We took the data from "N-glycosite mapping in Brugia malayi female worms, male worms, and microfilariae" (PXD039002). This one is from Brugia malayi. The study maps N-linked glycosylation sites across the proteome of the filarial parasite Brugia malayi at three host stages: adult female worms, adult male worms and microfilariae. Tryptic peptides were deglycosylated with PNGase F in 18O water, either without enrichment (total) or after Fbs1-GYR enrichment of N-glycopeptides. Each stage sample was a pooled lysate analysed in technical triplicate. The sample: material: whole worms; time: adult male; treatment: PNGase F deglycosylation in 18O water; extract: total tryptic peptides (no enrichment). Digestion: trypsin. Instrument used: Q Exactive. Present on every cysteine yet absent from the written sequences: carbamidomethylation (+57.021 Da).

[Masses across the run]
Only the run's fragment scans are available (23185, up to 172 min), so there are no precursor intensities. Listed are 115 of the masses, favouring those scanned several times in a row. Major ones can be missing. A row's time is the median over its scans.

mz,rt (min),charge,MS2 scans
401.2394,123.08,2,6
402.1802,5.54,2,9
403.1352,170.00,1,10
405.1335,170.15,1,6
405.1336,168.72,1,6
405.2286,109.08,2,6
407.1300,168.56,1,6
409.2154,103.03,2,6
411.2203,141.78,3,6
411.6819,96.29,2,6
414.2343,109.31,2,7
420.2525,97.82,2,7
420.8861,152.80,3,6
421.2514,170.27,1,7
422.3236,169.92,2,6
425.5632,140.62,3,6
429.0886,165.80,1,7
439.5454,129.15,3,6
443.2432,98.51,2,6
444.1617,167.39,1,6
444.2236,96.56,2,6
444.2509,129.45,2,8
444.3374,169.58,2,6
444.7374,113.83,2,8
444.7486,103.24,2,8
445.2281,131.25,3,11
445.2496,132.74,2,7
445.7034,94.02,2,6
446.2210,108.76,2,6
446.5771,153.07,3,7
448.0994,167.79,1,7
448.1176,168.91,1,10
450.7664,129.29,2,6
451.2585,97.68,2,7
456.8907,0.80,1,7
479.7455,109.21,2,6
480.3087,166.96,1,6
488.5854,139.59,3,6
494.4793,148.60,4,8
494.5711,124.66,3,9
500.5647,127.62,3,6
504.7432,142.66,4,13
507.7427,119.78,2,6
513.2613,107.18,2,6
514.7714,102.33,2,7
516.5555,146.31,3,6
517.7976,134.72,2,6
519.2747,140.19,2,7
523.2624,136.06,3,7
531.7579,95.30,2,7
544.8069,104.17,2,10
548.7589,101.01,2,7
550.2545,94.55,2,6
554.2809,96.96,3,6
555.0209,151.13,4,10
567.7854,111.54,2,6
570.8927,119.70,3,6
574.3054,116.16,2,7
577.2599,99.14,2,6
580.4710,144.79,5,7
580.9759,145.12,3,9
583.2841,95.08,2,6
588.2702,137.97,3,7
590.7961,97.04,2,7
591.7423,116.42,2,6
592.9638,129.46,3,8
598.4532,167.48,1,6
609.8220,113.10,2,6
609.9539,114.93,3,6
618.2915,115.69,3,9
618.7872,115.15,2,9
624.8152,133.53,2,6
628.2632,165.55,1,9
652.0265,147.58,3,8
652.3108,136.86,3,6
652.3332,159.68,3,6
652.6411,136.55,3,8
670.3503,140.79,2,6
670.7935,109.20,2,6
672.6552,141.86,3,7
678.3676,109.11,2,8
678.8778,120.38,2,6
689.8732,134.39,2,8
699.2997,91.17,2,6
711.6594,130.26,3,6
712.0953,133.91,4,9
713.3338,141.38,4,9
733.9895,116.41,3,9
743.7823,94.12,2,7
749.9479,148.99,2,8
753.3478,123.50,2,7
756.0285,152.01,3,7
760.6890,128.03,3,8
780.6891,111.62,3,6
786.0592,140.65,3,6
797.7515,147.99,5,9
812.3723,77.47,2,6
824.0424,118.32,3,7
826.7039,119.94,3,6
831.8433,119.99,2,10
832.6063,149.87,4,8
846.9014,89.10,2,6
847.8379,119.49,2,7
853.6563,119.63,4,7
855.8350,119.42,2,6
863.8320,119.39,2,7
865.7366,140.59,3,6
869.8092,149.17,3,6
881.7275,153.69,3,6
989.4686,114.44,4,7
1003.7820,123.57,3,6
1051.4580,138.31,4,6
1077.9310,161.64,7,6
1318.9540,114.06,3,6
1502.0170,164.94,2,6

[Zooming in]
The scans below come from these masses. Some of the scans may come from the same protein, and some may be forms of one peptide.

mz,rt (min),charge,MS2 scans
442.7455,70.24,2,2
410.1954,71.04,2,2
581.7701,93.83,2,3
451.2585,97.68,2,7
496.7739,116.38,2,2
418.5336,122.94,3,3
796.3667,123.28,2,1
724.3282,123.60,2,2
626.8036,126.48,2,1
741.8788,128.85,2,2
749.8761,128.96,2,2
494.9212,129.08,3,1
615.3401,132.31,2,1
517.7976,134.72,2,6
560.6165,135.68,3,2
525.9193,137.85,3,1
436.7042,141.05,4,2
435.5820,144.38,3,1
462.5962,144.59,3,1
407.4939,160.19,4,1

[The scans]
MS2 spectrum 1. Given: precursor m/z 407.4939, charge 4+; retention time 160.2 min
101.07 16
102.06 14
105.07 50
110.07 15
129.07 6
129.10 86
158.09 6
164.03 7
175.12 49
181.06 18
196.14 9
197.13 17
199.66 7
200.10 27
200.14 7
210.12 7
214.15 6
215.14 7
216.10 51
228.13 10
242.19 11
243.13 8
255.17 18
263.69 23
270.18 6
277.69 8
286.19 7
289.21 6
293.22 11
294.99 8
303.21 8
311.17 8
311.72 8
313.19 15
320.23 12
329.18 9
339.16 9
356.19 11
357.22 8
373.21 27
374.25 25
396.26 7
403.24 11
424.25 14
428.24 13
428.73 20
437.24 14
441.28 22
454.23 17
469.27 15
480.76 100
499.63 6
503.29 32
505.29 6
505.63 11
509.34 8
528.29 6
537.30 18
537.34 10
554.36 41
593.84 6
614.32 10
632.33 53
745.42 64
Putative peptide: LKAQLLSQLEEAKR - 0.99
Source protein: BMA-MYO-3 (Bma-myo-3, A0A1P6BIP7)
Peak annotations: 480.76 (y8(2+)); 745.42 (y6); 632.33 (y5); 216.10 (SQ internal); 175.12 (y1); 554.36 (b5); 503.29 (y4); 200.10 (AQ internal); 373.21 (y6(2+)); 374.25 (y3); 441.28 (b4); 428.73 (y7-17(2+)); 537.30 (y9(2+)); 101.07 (imm(Q)); 313.19 (AQL internal); 437.24 (y7(2+)); 424.25 (b4-17); 102.06 (imm(E)); 428.24 (y7-18(2+)); 242.19 (b2); 537.34 (b5-17); 614.32 (y5-18); 329.18 (LSQ internal); 311.17 (LSQ-18 internal); 243.13 (LE internal); 303.21 (y2); 357.22 (y3-17); 277.69 (b5(2+)); 200.14 (KA internal); 215.14 (LE-28 internal); 286.19 (y2-17); 528.29 (y9-18(2+)); 593.84 (y10(2+)); 158.09 (y1-17); 505.29 (y13(3+))

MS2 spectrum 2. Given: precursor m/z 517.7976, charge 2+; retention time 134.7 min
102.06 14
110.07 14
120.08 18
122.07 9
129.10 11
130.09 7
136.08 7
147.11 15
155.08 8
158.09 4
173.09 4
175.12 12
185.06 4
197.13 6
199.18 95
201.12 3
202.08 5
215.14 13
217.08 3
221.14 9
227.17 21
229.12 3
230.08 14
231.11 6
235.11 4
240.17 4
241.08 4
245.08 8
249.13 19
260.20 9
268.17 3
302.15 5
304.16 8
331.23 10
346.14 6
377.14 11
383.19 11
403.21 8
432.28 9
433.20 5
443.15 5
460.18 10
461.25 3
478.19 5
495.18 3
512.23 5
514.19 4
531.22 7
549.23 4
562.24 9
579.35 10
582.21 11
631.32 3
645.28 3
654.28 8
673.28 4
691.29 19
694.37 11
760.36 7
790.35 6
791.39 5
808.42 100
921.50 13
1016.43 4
Putative peptide: LINDFTALK - 0.99
Source protein: BMA-MYO-3 (Bma-myo-3, A0A1P6BIP7)
Peak annotations: 808.42 (y7); 199.18 (a2); 227.17 (b2); 120.08 (imm(F)); 147.11 (y1); 230.08 (ND internal); 921.50 (y8); 377.14 (NDF internal); 129.10 (y1-18); 694.37 (y6); 579.35 (y5); 331.23 (y3); 260.20 (y2); 432.28 (y4); 155.08 (TA-18 internal); 130.09 (y1-17); 791.39 (y7-17); 202.08 (ND-28 internal); 478.19 (NDFT internal); 173.09 (TA internal); 461.25 (y8(2+))

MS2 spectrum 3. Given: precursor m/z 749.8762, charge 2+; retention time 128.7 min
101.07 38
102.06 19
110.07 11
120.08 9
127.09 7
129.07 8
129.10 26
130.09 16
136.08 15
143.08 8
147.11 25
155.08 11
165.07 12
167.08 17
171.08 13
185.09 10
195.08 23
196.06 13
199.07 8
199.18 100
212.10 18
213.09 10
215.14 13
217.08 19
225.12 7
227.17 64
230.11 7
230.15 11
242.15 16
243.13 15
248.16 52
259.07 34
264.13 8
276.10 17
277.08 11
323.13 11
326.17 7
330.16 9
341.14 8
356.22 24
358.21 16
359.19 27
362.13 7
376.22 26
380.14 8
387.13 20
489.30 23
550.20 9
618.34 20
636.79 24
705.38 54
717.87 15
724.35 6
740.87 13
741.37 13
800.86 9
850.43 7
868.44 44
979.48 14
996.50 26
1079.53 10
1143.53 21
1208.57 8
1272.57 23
Putative peptide: LLEM[Oxidation]QYSELQTK - 0.99
Source protein: BMA-MYO-3 (Bma-myo-3, A0A1P6BIP7)
Peak annotations: 199.18 (a2); 227.17 (b2); 705.38 (y6); 248.16 (y2); 868.44 (y7); 101.07 (imm(Q)); 259.07 (EM[Oxidation]-18 internal); 359.19 (y3-17); 996.50 (y8); 129.10 (y1-18); 376.22 (y3); 147.11 (y1); 636.79 (y10(2+)); 356.22 (b3); 489.30 (y4); 1272.57 (y10); 1143.53 (y9); 618.34 (y5); 102.06 (imm(E)); 217.08 (SE internal); 212.10 (QT-18 internal); 276.10 (M[Oxidation]Q internal); 242.15 (LQ internal); 130.09 (y1-17); 358.21 (y3-18); 717.87 (precursor-64(2+)); 243.13 (LE internal); 136.08 (imm(Y)); 979.48 (y8-17); 215.14 (LE-28 internal); 741.37 (precursor-17(2+)); 740.87 (precursor-18(2+)); 277.08 (EM[Oxidation] internal); 230.15 (y2-18); 1079.53 (y9-64); 330.16 (SEL internal); 199.07 (SE-18 internal); 1208.57 (y10-64); 380.14 (YSE internal); 230.11 (QT internal); 362.13 (YSE-18 internal); 225.12 (LE-18 internal); 850.43 (y7-18)

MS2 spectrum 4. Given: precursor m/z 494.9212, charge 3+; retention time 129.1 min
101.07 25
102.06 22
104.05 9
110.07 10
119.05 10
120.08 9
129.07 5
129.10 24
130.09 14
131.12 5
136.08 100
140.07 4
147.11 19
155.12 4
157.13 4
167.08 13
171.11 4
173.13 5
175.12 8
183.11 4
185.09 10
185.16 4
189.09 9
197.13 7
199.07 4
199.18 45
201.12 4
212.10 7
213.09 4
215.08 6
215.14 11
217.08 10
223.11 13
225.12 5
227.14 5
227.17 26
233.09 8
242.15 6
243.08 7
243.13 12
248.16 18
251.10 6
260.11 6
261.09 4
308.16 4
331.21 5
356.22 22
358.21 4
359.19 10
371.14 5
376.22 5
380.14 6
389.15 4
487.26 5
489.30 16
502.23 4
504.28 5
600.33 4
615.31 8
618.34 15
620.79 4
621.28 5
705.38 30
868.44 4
Relative to scan 3, this peptide measures about 16.00 Da lighter. Recurring here: that scan's b3, y1, y2, y3, y4, y5, y6 and y7.
Putative peptide: LLEMQYSELQTK - 0.99
Source protein: BMA-MYO-3 (Bma-myo-3, A0A1P6BIP7)
Peak annotations: 136.08 (imm(Y)); 199.18 (a2); 705.38 (y6); 227.17 (b2); 101.07 (imm(Q)); 129.10 (y1-18); 356.22 (b3); 102.06 (imm(E)); 147.11 (y1); 248.16 (y2); 489.30 (y4); 618.34 (y5); 130.09 (y1-17); 223.11 (YS-28 internal); 243.13 (LE internal); 215.14 (LE-28 internal); 217.08 (SE internal); 359.19 (y3-17); 189.09 (SE-28 internal); 104.05 (imm(M)); 615.31 (b5); 233.09 (EM-28 internal); 243.08 (EM-18 internal); 380.14 (YSE internal); 242.15 (LQ internal); 251.10 (YS internal); 260.11 (MQ internal); 371.14 (EMQ-18 internal); 376.22 (y3); 225.12 (LE-18 internal); 487.26 (b4); 868.44 (y7); 502.23 (LEMQ internal); 358.21 (y3-18); 600.33 (y5-18); 389.15 (EMQ internal); 199.07 (SE-18 internal); 261.09 (EM internal)

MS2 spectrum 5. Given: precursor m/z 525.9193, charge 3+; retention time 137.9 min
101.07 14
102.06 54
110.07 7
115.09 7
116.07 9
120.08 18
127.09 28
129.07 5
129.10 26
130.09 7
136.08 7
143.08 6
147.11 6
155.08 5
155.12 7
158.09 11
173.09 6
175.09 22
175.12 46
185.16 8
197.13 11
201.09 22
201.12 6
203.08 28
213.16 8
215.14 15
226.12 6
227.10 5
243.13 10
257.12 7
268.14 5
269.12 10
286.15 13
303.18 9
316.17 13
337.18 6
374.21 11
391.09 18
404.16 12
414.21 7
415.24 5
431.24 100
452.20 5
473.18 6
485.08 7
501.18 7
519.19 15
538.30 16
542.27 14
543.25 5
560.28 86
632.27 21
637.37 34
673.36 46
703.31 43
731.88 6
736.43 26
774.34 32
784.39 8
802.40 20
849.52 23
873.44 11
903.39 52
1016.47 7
Putative peptide: KCDDLAAELEGAQR - 0.99
Source protein: BMA-MYO-3 (Bma-myo-3, A0A1P6BIP7)
Peak annotations: 431.24 (y4); 560.28 (y5); 102.06 (imm(E)); 903.39 (b8); 673.36 (y6); 175.12 (y1); 703.31 (b6); 774.34 (b7); 201.09 (AE internal); 632.27 (b5); 802.40 (y7); 391.09 (CDD internal); 215.14 (EL-28 internal); 519.19 (b4); 542.27 (y5-18); 101.07 (imm(Q)); 286.15 (y2-17); 404.16 (b3); 374.21 (y3); 158.09 (y1-17); 873.44 (y8); 243.13 (EL internal); 303.18 (y2); 784.39 (y7-18); 1016.47 (b9); 414.21 (y4-17); 257.12 (GAQ internal); 115.09 (AA-28 internal); 501.18 (b4-18); 143.08 (AA internal); 173.09 (AE-28 internal); 337.18 (y6(2+)); 452.20 (b8(2+)); 129.07 (GA internal); 543.25 (y5-17)

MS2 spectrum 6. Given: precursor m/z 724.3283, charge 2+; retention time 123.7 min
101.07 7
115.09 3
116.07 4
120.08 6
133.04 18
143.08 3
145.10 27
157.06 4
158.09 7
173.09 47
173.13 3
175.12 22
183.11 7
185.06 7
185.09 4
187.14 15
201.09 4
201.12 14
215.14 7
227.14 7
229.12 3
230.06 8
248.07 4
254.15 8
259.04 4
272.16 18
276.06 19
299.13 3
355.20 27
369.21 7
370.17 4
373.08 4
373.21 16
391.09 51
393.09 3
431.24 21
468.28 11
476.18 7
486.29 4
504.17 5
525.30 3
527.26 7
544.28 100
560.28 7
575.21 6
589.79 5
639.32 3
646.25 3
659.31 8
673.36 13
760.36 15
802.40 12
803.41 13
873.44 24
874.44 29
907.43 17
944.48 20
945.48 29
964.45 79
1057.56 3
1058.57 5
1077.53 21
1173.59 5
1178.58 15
Compared with scan 5, this peptide measures about 128.09 Da lighter. Shared peaks include scan 5's y1, y4, y5, y6, y7 and y8. Moved by the same mass: that scan's b3 to 276.06 (b2 here), b4 to 391.09 (b3 here), b5 to 504.17 (b4 here), b6 to 575.21 (b5 here), b7 to 646.25 (b6 here).
Putative peptide: CDDLAAELEGAQR - 0.99
Source protein: BMA-MYO-3 (Bma-myo-3, A0A1P6BIP7)
Peak annotations: 391.09 (b3); 873.44 (y8); 175.12 (y1); 431.24 (y4); 944.48 (y9); 276.06 (b2); 133.04 (a1); 673.36 (y6); 802.40 (y7); 158.09 (y1-17); 560.28 (y5); 476.18 (a4); 101.07 (imm(Q)); 575.21 (b5); 504.17 (b4); 373.08 (b3-18); 248.07 (a2); 1057.56 (y10); 646.25 (b6)

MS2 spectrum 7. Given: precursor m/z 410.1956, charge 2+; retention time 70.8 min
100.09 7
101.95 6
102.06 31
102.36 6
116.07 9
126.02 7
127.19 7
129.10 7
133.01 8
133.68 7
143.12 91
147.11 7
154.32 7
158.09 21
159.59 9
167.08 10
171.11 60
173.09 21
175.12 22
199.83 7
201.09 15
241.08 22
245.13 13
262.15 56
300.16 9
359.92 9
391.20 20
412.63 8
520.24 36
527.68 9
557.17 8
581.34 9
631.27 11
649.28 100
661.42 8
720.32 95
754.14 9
Putative peptide: VAEEESR - 0.99
Source protein: BMA-MYO-3 (Bma-myo-3, A0A1P6BIP7)
Peak annotations: 649.28 (y5); 720.32 (y6); 143.12 (a2); 171.11 (b2); 262.15 (y2); 520.24 (y4); 102.06 (imm(E)); 175.12 (y1); 173.09 (AE-28 internal); 158.09 (y1-17); 391.20 (y3); 201.09 (AE internal); 245.13 (y2-17); 631.27 (y5-18); 300.16 (b3)

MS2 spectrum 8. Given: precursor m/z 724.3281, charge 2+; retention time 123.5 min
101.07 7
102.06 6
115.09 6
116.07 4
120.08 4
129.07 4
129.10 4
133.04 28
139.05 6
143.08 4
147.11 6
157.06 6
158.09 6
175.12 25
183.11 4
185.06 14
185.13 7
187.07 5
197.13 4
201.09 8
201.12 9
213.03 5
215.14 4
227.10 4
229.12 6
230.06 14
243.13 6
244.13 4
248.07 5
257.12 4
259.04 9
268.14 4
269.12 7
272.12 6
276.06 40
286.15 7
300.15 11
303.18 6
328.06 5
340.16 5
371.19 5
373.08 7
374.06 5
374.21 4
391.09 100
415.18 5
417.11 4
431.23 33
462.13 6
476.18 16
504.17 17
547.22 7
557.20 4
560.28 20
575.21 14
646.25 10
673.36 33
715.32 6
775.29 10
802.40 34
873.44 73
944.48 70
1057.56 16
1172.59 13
Same precursor as scan 6 and at about the same time. Shared peaks include that scan's y1, y4, y5, y6, y7, y8, y9 and y10.
Putative peptide: CDDLAAELEGAQR - 0.99
Source protein: BMA-MYO-3 (Bma-myo-3, A0A1P6BIP7)
Peak annotations: 391.09 (b3); 873.44 (y8); 944.48 (y9); 276.06 (b2); 802.40 (y7); 431.23 (y4); 673.36 (y6); 133.04 (a1); 175.12 (y1); 560.28 (y5); 504.17 (b4); 1057.56 (y10); 476.18 (a4); 575.21 (b5); 1172.59 (y11); 300.15 (DLA internal); 646.25 (b6); 775.29 (b7); 201.12 (DL-28 internal); 201.09 (AE internal); 547.22 (a5); 373.08 (b3-18); 286.15 (y2-17); 185.13 (LA internal); 101.07 (imm(Q)); 303.18 (y2); 229.12 (DL internal); 158.09 (y1-17); 102.06 (imm(E)); 272.12 (AAE internal); 715.32 (precursor-18(2+)); 115.09 (AA-28 internal); 243.13 (EL internal); 415.18 (DDLA internal); 248.07 (a2); 187.07 (EG internal); 371.19 (DLAA internal); 129.07 (GA internal); 215.14 (EL-28 internal); 557.20 (b5-18); 143.08 (AA internal); 374.21 (y3); 257.12 (GAQ internal)

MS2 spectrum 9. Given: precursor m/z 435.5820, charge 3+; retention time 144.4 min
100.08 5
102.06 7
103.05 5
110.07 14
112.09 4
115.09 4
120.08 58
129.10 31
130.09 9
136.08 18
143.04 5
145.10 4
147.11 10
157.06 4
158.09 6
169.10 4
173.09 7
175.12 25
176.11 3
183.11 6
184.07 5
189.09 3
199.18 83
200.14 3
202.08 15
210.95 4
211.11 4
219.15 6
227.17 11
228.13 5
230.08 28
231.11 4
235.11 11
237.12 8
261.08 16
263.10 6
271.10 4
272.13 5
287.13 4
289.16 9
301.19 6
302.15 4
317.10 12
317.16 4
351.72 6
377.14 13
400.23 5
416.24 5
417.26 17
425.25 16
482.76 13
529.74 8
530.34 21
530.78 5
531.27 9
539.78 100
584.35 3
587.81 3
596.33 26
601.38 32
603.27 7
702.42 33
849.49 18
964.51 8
Relative to scan 2, the neutral mass is about 270.14 Da heavier. Recurring here: scan 2's b2. Shifted by that mass: that scan's y1 to 417.26 (y3 here), y2 to 530.34 (y4 here), y3 to 601.38 (y5 here), y4 to 702.42 (y6 here), y5 to 849.49 (y7 here).
Putative peptide: LINDFTALKNR - 0.99
Source protein: BMA-MYO-3 (Bma-myo-3, A0A1P6BIP7)
Peak annotations: 539.78 (y9(2+)); 199.18 (a2); 120.08 (imm(F)); 702.42 (y6); 601.38 (y5); 230.08 (ND internal); 596.33 (y10(2+)); 175.12 (y1); 530.34 (y4); 849.49 (y7); 417.26 (y3); 425.25 (y7(2+)); 202.08 (ND-28 internal); 482.76 (y8(2+)); 377.14 (NDF internal); 227.17 (b2); 235.11 (DF-28 internal); 531.27 (y9-17(2+)); 289.16 (y2); 964.51 (y8); 173.09 (TA internal); 158.09 (y1-17); 263.10 (DF internal); 301.19 (y5(2+)); 351.72 (y6(2+)); 272.13 (y2-17); 530.78 (y9-18(2+)); 416.24 (y7-18(2+)); 400.23 (y3-17); 228.13 (IN internal); 112.09 (imm(R-17)); 145.10 (TA-28 internal); 587.81 (y10-17(2+)); 200.14 (IN-28 internal); 584.35 (y5-17)

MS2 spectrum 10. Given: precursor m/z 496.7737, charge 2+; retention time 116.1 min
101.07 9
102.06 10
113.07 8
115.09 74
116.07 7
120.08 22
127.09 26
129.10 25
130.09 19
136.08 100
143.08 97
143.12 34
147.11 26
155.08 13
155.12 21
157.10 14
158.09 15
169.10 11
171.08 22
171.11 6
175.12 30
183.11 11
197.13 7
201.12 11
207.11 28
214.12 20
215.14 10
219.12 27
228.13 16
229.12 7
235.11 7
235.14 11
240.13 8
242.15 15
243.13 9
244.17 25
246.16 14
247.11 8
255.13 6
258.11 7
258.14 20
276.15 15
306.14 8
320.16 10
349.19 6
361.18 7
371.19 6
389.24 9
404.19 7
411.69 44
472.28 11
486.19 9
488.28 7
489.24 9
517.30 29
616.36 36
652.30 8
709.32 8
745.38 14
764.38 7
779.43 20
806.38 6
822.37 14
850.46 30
Putative peptide: AAAYVGALEK - 0.99
Source protein: BMA-MYO-3 (Bma-myo-3, A0A1P6BIP7)
Peak annotations: 136.08 (imm(Y)); 143.08 (b2); 115.09 (a2); 616.36 (y6); 850.46 (y8); 517.30 (y5); 207.11 (AY-28 internal); 147.11 (y1); 129.10 (y1-18); 258.14 (y2-18); 214.12 (b3); 779.43 (y7); 130.09 (y1-17); 228.13 (VGA internal); 242.15 (GAL internal); 276.15 (y2); 157.10 (VG internal); 320.16 (YVG internal); 102.06 (imm(E)); 215.14 (LE-28 internal); 243.13 (LE internal); 389.24 (y3); 306.14 (AAY internal); 235.11 (AY internal); 371.19 (GALE internal)

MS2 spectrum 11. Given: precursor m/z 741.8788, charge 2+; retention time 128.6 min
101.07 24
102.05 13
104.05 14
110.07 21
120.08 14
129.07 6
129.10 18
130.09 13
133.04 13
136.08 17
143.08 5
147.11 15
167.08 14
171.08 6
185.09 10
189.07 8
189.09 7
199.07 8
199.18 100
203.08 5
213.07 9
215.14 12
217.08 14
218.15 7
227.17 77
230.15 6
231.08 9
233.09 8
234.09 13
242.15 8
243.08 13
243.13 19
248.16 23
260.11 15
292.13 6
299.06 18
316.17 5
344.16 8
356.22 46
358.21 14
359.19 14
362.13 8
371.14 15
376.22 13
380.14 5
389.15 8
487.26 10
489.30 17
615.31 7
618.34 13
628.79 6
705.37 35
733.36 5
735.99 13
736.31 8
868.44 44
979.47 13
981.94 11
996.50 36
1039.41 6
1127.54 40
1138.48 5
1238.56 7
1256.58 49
Same neutral mass as scan 4, at another charge and at about the same time. Recurring here: scan 4's b5, y1, y2, y3, y4, y5, y6 and y7.
Putative peptide: LLEMQYSELQTK - 0.99
Source protein: BMA-MYO-3 (Bma-myo-3, A0A1P6BIP7)
Peak annotations: 199.18 (a2); 227.17 (b2); 1256.58 (y10); 356.22 (b3); 868.44 (y7); 1127.54 (y9); 996.50 (y8); 705.37 (y6); 101.07 (imm(Q)); 248.16 (y2); 243.13 (LE internal); 129.10 (y1-18); 136.08 (imm(Y)); 489.30 (y4); 147.11 (y1); 371.14 (EMQ-18 internal); 260.11 (MQ internal); 359.19 (y3-17); 104.05 (imm(M)); 217.08 (SE internal); 358.21 (y3-18); 130.09 (y1-17); 376.22 (y3); 618.34 (y5); 102.05 (imm(E)); 979.47 (y8-17); 215.14 (LE-28 internal); 487.26 (b4); 389.15 (EMQ internal); 199.07 (SE-18 internal); 362.13 (YSE-18 internal); 242.15 (LQ internal); 615.31 (b5); 1238.56 (y10-18); 189.09 (SE-28 internal); 628.79 (y10(2+)); 292.13 (QY internal); 230.15 (y2-18); 733.36 (precursor-17(2+)); 380.14 (YSE internal)

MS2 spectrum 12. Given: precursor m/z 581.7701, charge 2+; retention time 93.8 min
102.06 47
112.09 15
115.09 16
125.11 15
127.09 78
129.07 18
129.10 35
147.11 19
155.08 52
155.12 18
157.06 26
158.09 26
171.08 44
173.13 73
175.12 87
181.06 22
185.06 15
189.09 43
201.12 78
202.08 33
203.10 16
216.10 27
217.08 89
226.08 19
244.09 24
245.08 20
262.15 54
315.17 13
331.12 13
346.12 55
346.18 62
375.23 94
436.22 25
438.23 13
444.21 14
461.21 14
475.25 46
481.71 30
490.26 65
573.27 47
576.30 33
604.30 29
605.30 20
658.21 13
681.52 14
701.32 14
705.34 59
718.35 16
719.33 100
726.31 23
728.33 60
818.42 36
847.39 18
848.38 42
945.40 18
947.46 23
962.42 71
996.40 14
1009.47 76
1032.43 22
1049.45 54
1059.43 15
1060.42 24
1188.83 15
Putative peptide: LSNENN[Deamidated]DLSR - 0.65 or LSNEN[Deamidated]NDLSR - 0.30
The site of the modification is ambiguous.
Source protein: BMA-MYO-3 (Bma-myo-3, A0A1P6BIP7)
Peak annotations under the best match: 719.33 (y6); 375.23 (y3); 175.12 (y1); 201.12 (b2); 173.13 (a2); 962.42 (y8); 490.26 (y4); 262.15 (y2); 1049.45 (y9); 102.06 (imm(E)); 848.38 (y7); 481.71 (y8(2+)); 158.09 (y1-17); 1032.43 (y9-17); 605.30 (y5); 945.40 (y8-17); 112.09 (imm(R-17)); 701.32 (y6-18); 444.21 (b4); 331.12 (SNE internal); 315.17 (b3)

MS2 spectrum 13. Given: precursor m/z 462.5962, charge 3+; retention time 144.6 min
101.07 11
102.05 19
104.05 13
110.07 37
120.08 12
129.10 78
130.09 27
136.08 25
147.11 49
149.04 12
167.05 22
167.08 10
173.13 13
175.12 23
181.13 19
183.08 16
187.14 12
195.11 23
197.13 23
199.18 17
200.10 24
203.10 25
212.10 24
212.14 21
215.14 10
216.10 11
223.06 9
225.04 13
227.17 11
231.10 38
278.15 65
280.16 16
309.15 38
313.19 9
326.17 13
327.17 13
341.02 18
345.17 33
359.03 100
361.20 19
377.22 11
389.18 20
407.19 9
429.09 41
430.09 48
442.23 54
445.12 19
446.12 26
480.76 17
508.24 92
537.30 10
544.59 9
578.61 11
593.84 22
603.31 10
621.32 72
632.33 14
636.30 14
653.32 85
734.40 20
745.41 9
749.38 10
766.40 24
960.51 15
Relative to scan 1, the neutral mass is about 241.18 Da lighter. Recurring here: that scan's y1, y5, y6, y8(2+), y9(2+) and y10(2+). Shifted by that mass: scan 1's b4 to 200.10 (b2 here), b5 to 313.19 (b3 here).
Putative peptide: AQLLSQLEEAKR - 0.90
Source protein: BMA-MYO-3 (Bma-myo-3, A0A1P6BIP7)
Peak annotations: 200.10 (b2); 175.12 (y1); 593.84 (y10(2+)); 102.05 (imm(E)); 480.76 (y8(2+)); 183.08 (b2-17); 960.51 (y8); 632.33 (y5); 101.07 (imm(Q)); 537.30 (y9(2+)); 313.19 (b3); 745.41 (y6)

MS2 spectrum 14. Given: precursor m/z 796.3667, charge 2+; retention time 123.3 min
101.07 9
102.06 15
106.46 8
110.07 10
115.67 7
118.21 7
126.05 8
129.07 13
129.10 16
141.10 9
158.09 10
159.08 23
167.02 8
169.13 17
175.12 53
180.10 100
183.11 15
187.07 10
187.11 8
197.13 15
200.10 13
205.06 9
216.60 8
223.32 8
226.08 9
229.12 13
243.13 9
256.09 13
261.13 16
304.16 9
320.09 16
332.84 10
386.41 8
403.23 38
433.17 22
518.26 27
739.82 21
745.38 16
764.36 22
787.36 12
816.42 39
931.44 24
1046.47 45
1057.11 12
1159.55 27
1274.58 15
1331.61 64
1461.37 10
Putative peptide: LM[Oxidation]GDLDDAQVDVER - 0.99
Source protein: BMA-MYO-3 (Bma-myo-3, A0A1P6BIP7)
Peak annotations: 1331.61 (y12); 175.12 (y1); 1046.47 (y9); 816.42 (y7); 403.23 (y3); 518.26 (y4); 1159.55 (y10); 931.44 (y8); 159.08 (DA-28 internal); 433.17 (b4); 764.36 (precursor-64(2+)); 739.82 (y13(2+)); 745.38 (y6); 261.13 (b2); 320.09 (M[Oxidation]GD internal); 102.06 (imm(E)); 197.13 (b2-64); 1274.58 (y11); 229.12 (DL internal); 200.10 (AQ internal); 787.36 (precursor-18(2+)); 187.07 (DA internal); 158.09 (y1-17); 205.06 (M[Oxidation]G internal); 304.16 (y2); 101.07 (imm(Q))

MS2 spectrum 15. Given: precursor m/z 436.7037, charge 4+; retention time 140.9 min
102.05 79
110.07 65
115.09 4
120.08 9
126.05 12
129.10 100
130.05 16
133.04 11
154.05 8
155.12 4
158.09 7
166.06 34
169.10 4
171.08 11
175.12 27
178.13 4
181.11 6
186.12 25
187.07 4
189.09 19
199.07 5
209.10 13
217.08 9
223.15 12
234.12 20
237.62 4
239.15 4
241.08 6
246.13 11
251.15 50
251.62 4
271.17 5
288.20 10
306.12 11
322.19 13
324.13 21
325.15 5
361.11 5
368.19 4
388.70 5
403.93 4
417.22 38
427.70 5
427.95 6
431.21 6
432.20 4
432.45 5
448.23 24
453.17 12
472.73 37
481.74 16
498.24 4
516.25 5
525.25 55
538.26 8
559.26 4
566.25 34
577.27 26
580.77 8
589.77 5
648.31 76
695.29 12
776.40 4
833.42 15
Putative peptide: IHADEESEGKAECLR - 0.99
Source protein: BMA-MYO-3 (Bma-myo-3, A0A1P6BIP7)
Peak annotations: 102.05 (imm(E)); 648.31 (y5); 110.07 (imm(H)); 525.25 (y9(2+)); 251.15 (b2); 417.22 (y7(2+)); 472.73 (y8-18(2+)); 566.25 (b5); 175.12 (y1); 577.27 (y4); 186.12 (GK internal); 448.23 (y3); 324.13 (HAD internal); 189.09 (ES-28 internal); 481.74 (y8(2+)); 833.42 (y7); 322.19 (b3); 209.10 (HA internal); 453.17 (HADE internal); 695.29 (b6); 223.15 (a2); 133.04 (imm(C(cam))); 288.20 (y2); 217.08 (ES internal); 538.26 (a5); 580.77 (y10-18(2+)); 158.09 (y1-17); 181.11 (HA-28 internal); 431.21 (y3-17); 361.11 (AEC internal); 388.70 (y6(2+)); 432.45 (precursor-17(4+)); 199.07 (ES-18 internal); 589.77 (y10(2+)); 271.17 (y2-17); 516.25 (y9-18(2+)); 559.26 (y4-18); 776.40 (y6); 187.07 (AD internal); 432.20 (precursor-18(4+))

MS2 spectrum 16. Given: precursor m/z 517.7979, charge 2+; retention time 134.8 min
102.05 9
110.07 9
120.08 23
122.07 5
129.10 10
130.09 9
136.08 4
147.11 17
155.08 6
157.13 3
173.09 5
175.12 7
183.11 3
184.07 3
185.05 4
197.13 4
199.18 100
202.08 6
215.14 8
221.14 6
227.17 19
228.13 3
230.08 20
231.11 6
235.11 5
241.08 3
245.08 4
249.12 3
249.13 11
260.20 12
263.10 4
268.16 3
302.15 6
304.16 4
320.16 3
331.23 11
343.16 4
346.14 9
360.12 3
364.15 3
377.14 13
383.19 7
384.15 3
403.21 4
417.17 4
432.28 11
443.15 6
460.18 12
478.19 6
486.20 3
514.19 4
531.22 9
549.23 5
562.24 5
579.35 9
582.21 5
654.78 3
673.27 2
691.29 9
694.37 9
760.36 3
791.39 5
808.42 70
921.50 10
The same precursor as scan 2 and at about the same time. The peaks in common include that scan's y1, y2, y3, y4, y5, y6, y7 and y8.
Putative peptide: LINDFTALK - 0.99
Source protein: BMA-MYO-3 (Bma-myo-3, A0A1P6BIP7)
Peak annotations: 199.18 (a2); 808.42 (y7); 120.08 (imm(F)); 230.08 (ND internal); 227.17 (b2); 147.11 (y1); 377.14 (NDF internal); 260.20 (y2); 331.23 (y3); 432.28 (y4); 129.10 (y1-18); 921.50 (y8); 579.35 (y5); 130.09 (y1-17); 694.37 (y6); 346.14 (DFT-18 internal); 231.11 (FT-18 internal); 478.19 (NDFT internal); 302.15 (FTA-18 internal); 202.08 (ND-28 internal); 155.08 (TA-18 internal); 235.11 (DF-28 internal); 173.09 (TA internal); 791.39 (y7-17); 343.16 (IND internal); 263.10 (DF internal); 364.15 (DFT internal); 320.16 (FTA internal); 228.13 (IN internal); 249.12 (FT internal)

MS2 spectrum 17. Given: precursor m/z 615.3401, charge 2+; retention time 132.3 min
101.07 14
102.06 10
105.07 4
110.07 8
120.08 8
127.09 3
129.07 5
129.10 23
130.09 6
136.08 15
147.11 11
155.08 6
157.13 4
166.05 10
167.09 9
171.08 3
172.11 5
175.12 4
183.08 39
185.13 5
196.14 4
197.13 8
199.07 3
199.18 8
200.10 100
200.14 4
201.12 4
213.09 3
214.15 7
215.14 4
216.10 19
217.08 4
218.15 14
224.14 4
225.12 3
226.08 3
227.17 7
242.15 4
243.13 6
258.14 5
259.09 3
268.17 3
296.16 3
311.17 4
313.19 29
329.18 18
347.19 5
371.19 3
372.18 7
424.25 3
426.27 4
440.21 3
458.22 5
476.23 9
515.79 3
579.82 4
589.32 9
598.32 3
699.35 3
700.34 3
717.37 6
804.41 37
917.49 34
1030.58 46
Relative to scan 13, this peptide measures about 156.10 Da lighter. Recurring here: that scan's b2 and b3. Moved by the same mass, divided by the ion's charge: that scan's y5 to 476.23 (y4 here), y6 to 589.32 (y5 here), y8 to 804.41 (y7 here), y10(2+) to 515.79 (y9(2+) here).
Putative peptide: AQLLSQLEEAK - 0.99
Source protein: BMA-MYO-3 (Bma-myo-3, A0A1P6BIP7)
Peak annotations: 200.10 (b2); 1030.58 (y9); 183.08 (b2-17); 804.41 (y7); 917.49 (y8); 313.19 (b3); 129.10 (y1-18); 216.10 (SQ internal); 329.18 (y3-18); 218.15 (y2); 101.07 (imm(Q)); 147.11 (y1); 102.06 (imm(E)); 589.32 (y5); 476.23 (y4); 199.18 (LL-28 internal); 214.15 (QL-28 internal); 372.18 (LEE internal); 227.17 (LL internal); 243.13 (LE internal); 130.09 (y1-17); 717.37 (y6); 347.19 (y3); 172.11 (a2); 458.22 (y4-18); 201.12 (y2-17); 200.14 (y2-18); 242.15 (QL internal); 215.14 (LE-28 internal); 579.82 (y10(2+)); 426.27 (b4); 259.09 (EE internal); 296.16 (b3-17); 515.79 (y9(2+)); 225.12 (LE-18 internal); 700.34 (y6-17); 371.19 (QLE internal)

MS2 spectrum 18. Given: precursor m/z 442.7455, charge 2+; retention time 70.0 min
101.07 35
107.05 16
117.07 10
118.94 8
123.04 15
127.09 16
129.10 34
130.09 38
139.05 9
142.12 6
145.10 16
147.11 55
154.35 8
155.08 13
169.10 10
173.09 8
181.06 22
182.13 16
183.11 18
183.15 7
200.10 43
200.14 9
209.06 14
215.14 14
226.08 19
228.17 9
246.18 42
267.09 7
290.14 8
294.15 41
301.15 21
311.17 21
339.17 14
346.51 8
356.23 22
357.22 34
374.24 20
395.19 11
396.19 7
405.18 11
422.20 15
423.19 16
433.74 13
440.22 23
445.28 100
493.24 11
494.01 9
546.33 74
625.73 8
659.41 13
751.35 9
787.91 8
Putative peptide: [Gln->pyro-Glu]-QNLTAQVK - 0.99
Source protein: BMA-MYO-3 (Bma-myo-3, A0A1P6BIP7)
Peak annotations: 445.28 (y4); 546.33 (y5); 147.11 (y1); 200.10 (AQ internal); 246.18 (y2); 130.09 (y1-17); 101.07 (imm(Q)); 129.10 (y1-18); 357.22 (y3-17); 440.22 (b4); 356.23 (y3-18); 301.15 (TAQ internal); 311.17 (a3); 374.24 (y3); 226.08 (b2); 145.10 (TA-28 internal); 423.19 (b4-17); 422.20 (b4-18); 209.06 (b2-17); 215.14 (LT internal); 339.17 (b3); 155.08 (TA-18 internal); 659.41 (y6); 433.74 (precursor-18(2+)); 493.24 (b5-18); 228.17 (y2-18); 173.09 (TA internal)

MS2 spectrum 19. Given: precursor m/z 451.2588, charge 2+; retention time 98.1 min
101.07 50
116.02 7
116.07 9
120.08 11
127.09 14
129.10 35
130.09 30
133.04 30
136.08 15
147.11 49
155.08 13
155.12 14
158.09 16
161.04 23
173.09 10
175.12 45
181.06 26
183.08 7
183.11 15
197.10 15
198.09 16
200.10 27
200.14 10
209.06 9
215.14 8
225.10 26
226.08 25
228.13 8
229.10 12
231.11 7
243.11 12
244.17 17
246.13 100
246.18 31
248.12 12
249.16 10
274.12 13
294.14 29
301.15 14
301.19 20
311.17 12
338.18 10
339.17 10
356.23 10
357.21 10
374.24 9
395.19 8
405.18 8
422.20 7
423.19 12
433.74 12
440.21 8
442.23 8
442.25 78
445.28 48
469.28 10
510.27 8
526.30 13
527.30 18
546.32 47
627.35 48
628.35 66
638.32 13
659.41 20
Against scan 18, this peptide measures about 17.03 Da heavier. The peaks in common include scan 18's y1, y2, y3, y4, y5 and y6. Moved by the same mass: scan 18's b2 to 243.11.
Putative peptide: QNLTAQVK - 0.99
Source protein: BMA-MYO-3 (Bma-myo-3, A0A1P6BIP7)
Peak annotations: 442.25 (precursor-18(2+)); 101.07 (a1); 147.11 (y1); 445.28 (y4); 546.32 (y5); 129.10 (y1-18); 246.18 (y2); 130.09 (y1-17); 225.10 (b2-18); 226.08 (b2-17); 659.41 (y6); 301.15 (TAQ internal); 638.32 (b6-18); 243.11 (b2); 338.18 (b3-18); 357.21 (y3-17); 356.23 (y3-18); 339.17 (b3-17); 374.24 (y3); 510.27 (b5-18); 440.21 (b4-17)

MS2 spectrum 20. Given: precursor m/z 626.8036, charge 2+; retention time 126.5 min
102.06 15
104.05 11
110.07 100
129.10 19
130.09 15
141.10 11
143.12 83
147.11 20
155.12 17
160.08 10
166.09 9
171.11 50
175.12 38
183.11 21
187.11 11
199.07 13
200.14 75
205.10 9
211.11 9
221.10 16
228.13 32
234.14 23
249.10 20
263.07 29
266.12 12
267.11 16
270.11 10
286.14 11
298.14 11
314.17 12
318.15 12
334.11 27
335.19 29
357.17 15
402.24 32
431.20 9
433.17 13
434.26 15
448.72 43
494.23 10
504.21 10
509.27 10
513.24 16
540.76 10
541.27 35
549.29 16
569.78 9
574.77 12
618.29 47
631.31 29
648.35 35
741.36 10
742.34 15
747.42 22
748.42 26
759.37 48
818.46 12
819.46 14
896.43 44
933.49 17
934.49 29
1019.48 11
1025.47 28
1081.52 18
Putative peptide: NLEHQNDNLR - 0.99
Source protein: BMA-MYO-3 (Bma-myo-3, A0A1P6BIP7)
Peak annotations: 110.07 (imm(H)); 200.14 (a2); 759.37 (y6); 618.29 (precursor-17(2+)); 896.43 (y7); 448.72 (y7(2+)); 175.12 (y1); 402.24 (y3); 228.13 (b2); 631.31 (y5); 1025.47 (y8); 249.10 (EH-18 internal); 267.11 (EH internal); 513.24 (y8(2+)); 357.17 (b3); 742.34 (y6-17); 102.06 (imm(E)); 266.12 (HQ internal); 494.23 (b4); 741.36 (y6-18); 211.11 (b2-17); 569.78 (y9(2+))
Looks chimeric with: AVM[Oxidation]DAVVDVTSK [z=2] - 147.11 (y1); 171.11 (b2); 234.14 (y2); 318.15 (b3); 335.19 (y3); 433.17 (b4); 434.26 (y4); 504.21 (b5); 549.29 (y5); 648.35 (y6); 747.42 (y7); 818.46 (y8); 933.49 (y9)

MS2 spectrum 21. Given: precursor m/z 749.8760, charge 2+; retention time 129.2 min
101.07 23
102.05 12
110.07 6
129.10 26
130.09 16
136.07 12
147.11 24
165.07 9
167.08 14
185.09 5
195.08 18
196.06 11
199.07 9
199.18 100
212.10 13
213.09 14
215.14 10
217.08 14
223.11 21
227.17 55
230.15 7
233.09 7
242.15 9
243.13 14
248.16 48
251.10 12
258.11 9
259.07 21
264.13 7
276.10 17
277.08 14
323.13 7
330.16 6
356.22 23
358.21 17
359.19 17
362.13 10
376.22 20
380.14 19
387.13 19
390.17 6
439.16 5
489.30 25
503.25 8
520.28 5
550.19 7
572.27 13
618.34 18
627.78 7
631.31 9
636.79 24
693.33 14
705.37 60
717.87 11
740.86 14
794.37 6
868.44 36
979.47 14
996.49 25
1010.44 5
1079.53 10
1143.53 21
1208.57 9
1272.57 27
Same precursor as scan 3. Recurring here: scan 3's y4, y5, y6, y7, y8, y9, y10 and y10(2+).
Putative peptide: LLEM[Oxidation]QYSELQTK - 0.99
Source protein: BMA-MYO-3 (Bma-myo-3, A0A1P6BIP7)
Peak annotations: 199.18 (a2); 705.37 (y6); 227.17 (b2); 248.16 (y2); 868.44 (y7); 1272.57 (y10); 129.10 (y1-18); 996.49 (y8); 489.30 (y4); 636.79 (y10(2+)); 147.11 (y1); 101.07 (imm(Q)); 356.22 (b3); 1143.53 (y9); 223.11 (YS-28 internal); 259.07 (EM[Oxidation]-18 internal); 376.22 (y3); 380.14 (YSE internal); 618.34 (y5); 359.19 (y3-17); 276.10 (M[Oxidation]Q internal); 358.21 (y3-18); 130.09 (y1-17); 979.47 (y8-17); 740.86 (precursor-18(2+)); 243.13 (LE internal); 277.08 (EM[Oxidation] internal); 217.08 (SE internal); 693.33 (y11(2+)); 572.27 (y9(2+)); 136.07 (imm(Y)); 251.10 (YS internal); 102.05 (imm(E)); 717.87 (precursor-64(2+)); 215.14 (LE-28 internal); 362.13 (YSE-18 internal); 1079.53 (y9-64); 242.15 (LQ internal); 631.31 (b5); 199.07 (SE-18 internal); 1208.57 (y10-64); 503.25 (b4); 230.15 (y2-18); 627.78 (y10-18(2+)); 233.09 (YS-18 internal); 794.37 (b6); 330.16 (SEL internal); 390.17 (LEM[Oxidation] internal); 1010.44 (b8); 439.16 (M[Oxidation]QY internal)

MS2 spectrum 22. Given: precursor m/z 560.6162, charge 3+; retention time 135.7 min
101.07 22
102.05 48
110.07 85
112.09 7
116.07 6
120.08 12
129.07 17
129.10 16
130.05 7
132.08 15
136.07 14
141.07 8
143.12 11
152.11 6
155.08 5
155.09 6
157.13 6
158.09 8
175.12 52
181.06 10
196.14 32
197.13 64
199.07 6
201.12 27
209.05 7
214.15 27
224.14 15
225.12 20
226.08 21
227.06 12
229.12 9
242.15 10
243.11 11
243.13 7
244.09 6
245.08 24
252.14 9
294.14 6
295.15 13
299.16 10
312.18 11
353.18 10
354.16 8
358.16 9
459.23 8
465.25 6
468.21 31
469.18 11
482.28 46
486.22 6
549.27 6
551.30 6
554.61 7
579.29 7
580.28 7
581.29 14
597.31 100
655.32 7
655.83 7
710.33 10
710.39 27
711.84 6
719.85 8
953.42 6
Putative peptide: QLEDLENQIN[Deamidated]GLHR - 0.99
Source protein: BMA-MYO-3 (Bma-myo-3, A0A1P6BIP7)
Peak annotations: 597.31 (y5); 110.07 (imm(H)); 175.12 (y1); 102.05 (imm(E)); 482.28 (y4); 468.21 (b4-18); 201.12 (DL-28 internal); 214.15 (a2); 710.39 (y6); 245.08 (ED internal); 101.07 (a1); 226.08 (EN-18 internal); 225.12 (b2-17); 224.14 (b2-18); 581.29 (b5-18); 295.15 (y2-17); 227.06 (ED-18 internal); 312.18 (y2); 243.11 (NQ internal); 242.15 (b2); 299.16 (y5(2+)); 353.18 (b3-18); 710.33 (b6-18); 358.16 (LED internal); 229.12 (DL internal); 719.85 (y12(2+)); 354.16 (b3-17); 158.09 (y1-17); 243.13 (LE internal); 655.83 (y11(2+) 13C); 655.32 (y11(2+)); 554.61 (precursor-18(3+)); 580.28 (y5-17); 112.09 (imm(R-17)); 953.42 (b8-17); 244.09 (EN internal); 486.22 (b4); 465.25 (y4-17)

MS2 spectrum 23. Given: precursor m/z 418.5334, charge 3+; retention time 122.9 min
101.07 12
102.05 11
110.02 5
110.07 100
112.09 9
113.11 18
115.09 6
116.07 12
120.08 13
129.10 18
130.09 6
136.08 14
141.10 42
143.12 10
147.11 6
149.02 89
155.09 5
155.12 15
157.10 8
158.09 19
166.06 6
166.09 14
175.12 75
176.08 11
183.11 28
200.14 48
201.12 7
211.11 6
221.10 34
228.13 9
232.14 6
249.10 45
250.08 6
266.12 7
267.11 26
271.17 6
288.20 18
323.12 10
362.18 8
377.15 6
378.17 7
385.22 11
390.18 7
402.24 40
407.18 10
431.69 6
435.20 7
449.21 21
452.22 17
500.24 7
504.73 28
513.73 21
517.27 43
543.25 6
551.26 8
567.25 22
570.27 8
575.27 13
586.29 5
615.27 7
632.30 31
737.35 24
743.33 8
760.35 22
Compared with scan 20, the neutral mass is about 0.99 Da heavier. Recurring here: scan 20's b2, y1 and y3. Shifted by that mass, divided by the ion's charge: that scan's y5 to 632.30, y6 to 760.35, y7(2+) to 449.21, y8(2+) to 513.73, y9(2+) to 570.27.
Putative peptide: NLEHQN[Deamidated]DNLR - 0.99
Source protein: BMA-MYO-3 (Bma-myo-3, A0A1P6BIP7)
Peak annotations: 110.07 (imm(H)); 175.12 (y1); 200.14 (a2); 249.10 (EH-18 internal); 517.27 (y4); 402.24 (y3); 632.30 (y5); 504.73 (y8-18(2+)); 267.11 (EH internal); 760.35 (y6); 449.21 (y7(2+)); 513.73 (y8(2+)); 158.09 (y1-17); 288.20 (y2); 101.07 (imm(Q)); 385.22 (y3-17); 102.05 (imm(E)); 228.13 (b2); 112.09 (imm(R-17)); 570.27 (y9(2+)); 743.33 (y6-17); 266.12 (HQ internal); 500.24 (y4-17); 615.27 (y5-17); 211.11 (b2-17); 271.17 (y2-17)

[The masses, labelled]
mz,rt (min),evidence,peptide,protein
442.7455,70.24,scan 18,[Gln->pyro-Glu]-QNLTAQVK,Bma-myo-3
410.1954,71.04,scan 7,VAEEESR,Bma-myo-3
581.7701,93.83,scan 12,LSNENN[Deamidated]DLSR (site uncertain),Bma-myo-3
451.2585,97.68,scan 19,QNLTAQVK,Bma-myo-3
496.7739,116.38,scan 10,AAAYVGALEK,Bma-myo-3
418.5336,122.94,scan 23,NLEHQN[Deamidated]DNLR,Bma-myo-3
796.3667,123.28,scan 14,LM[Oxidation]GDLDDAQVDVER,Bma-myo-3
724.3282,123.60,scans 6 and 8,CDDLAAELEGAQR,Bma-myo-3
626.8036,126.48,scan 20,NLEHQNDNLR,Bma-myo-3
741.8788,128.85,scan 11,LLEMQYSELQTK,Bma-myo-3
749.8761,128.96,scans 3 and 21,LLEM[Oxidation]QYSELQTK,Bma-myo-3
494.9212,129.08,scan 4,LLEMQYSELQTK,Bma-myo-3
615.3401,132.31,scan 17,AQLLSQLEEAK,Bma-myo-3
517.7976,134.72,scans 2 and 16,LINDFTALK,Bma-myo-3
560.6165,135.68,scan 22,QLEDLENQIN[Deamidated]GLHR,Bma-myo-3
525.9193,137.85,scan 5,KCDDLAAELEGAQR,Bma-myo-3
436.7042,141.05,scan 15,IHADEESEGKAECLR,Bma-myo-3
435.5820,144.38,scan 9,LINDFTALKNR,Bma-myo-3
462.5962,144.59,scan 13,AQLLSQLEEAKR,Bma-myo-3
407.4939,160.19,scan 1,LKAQLLSQLEEAKR,Bma-myo-3

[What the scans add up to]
- Scans 1, 2, 3, 4, 5, 6, 7, 8, 9, 10, 11, 12, 13, 14, 15, 16, 17, 18, 19, 20, 21, 22 and 23: 16 peptides of BMA-MYO-3 (Bma-myo-3, A0A1P6BIP7). These scans cover residues 1265-1276, 1283-1338, 1341-1373, 1435-1458 and 1473-1486 of its 1965 residues.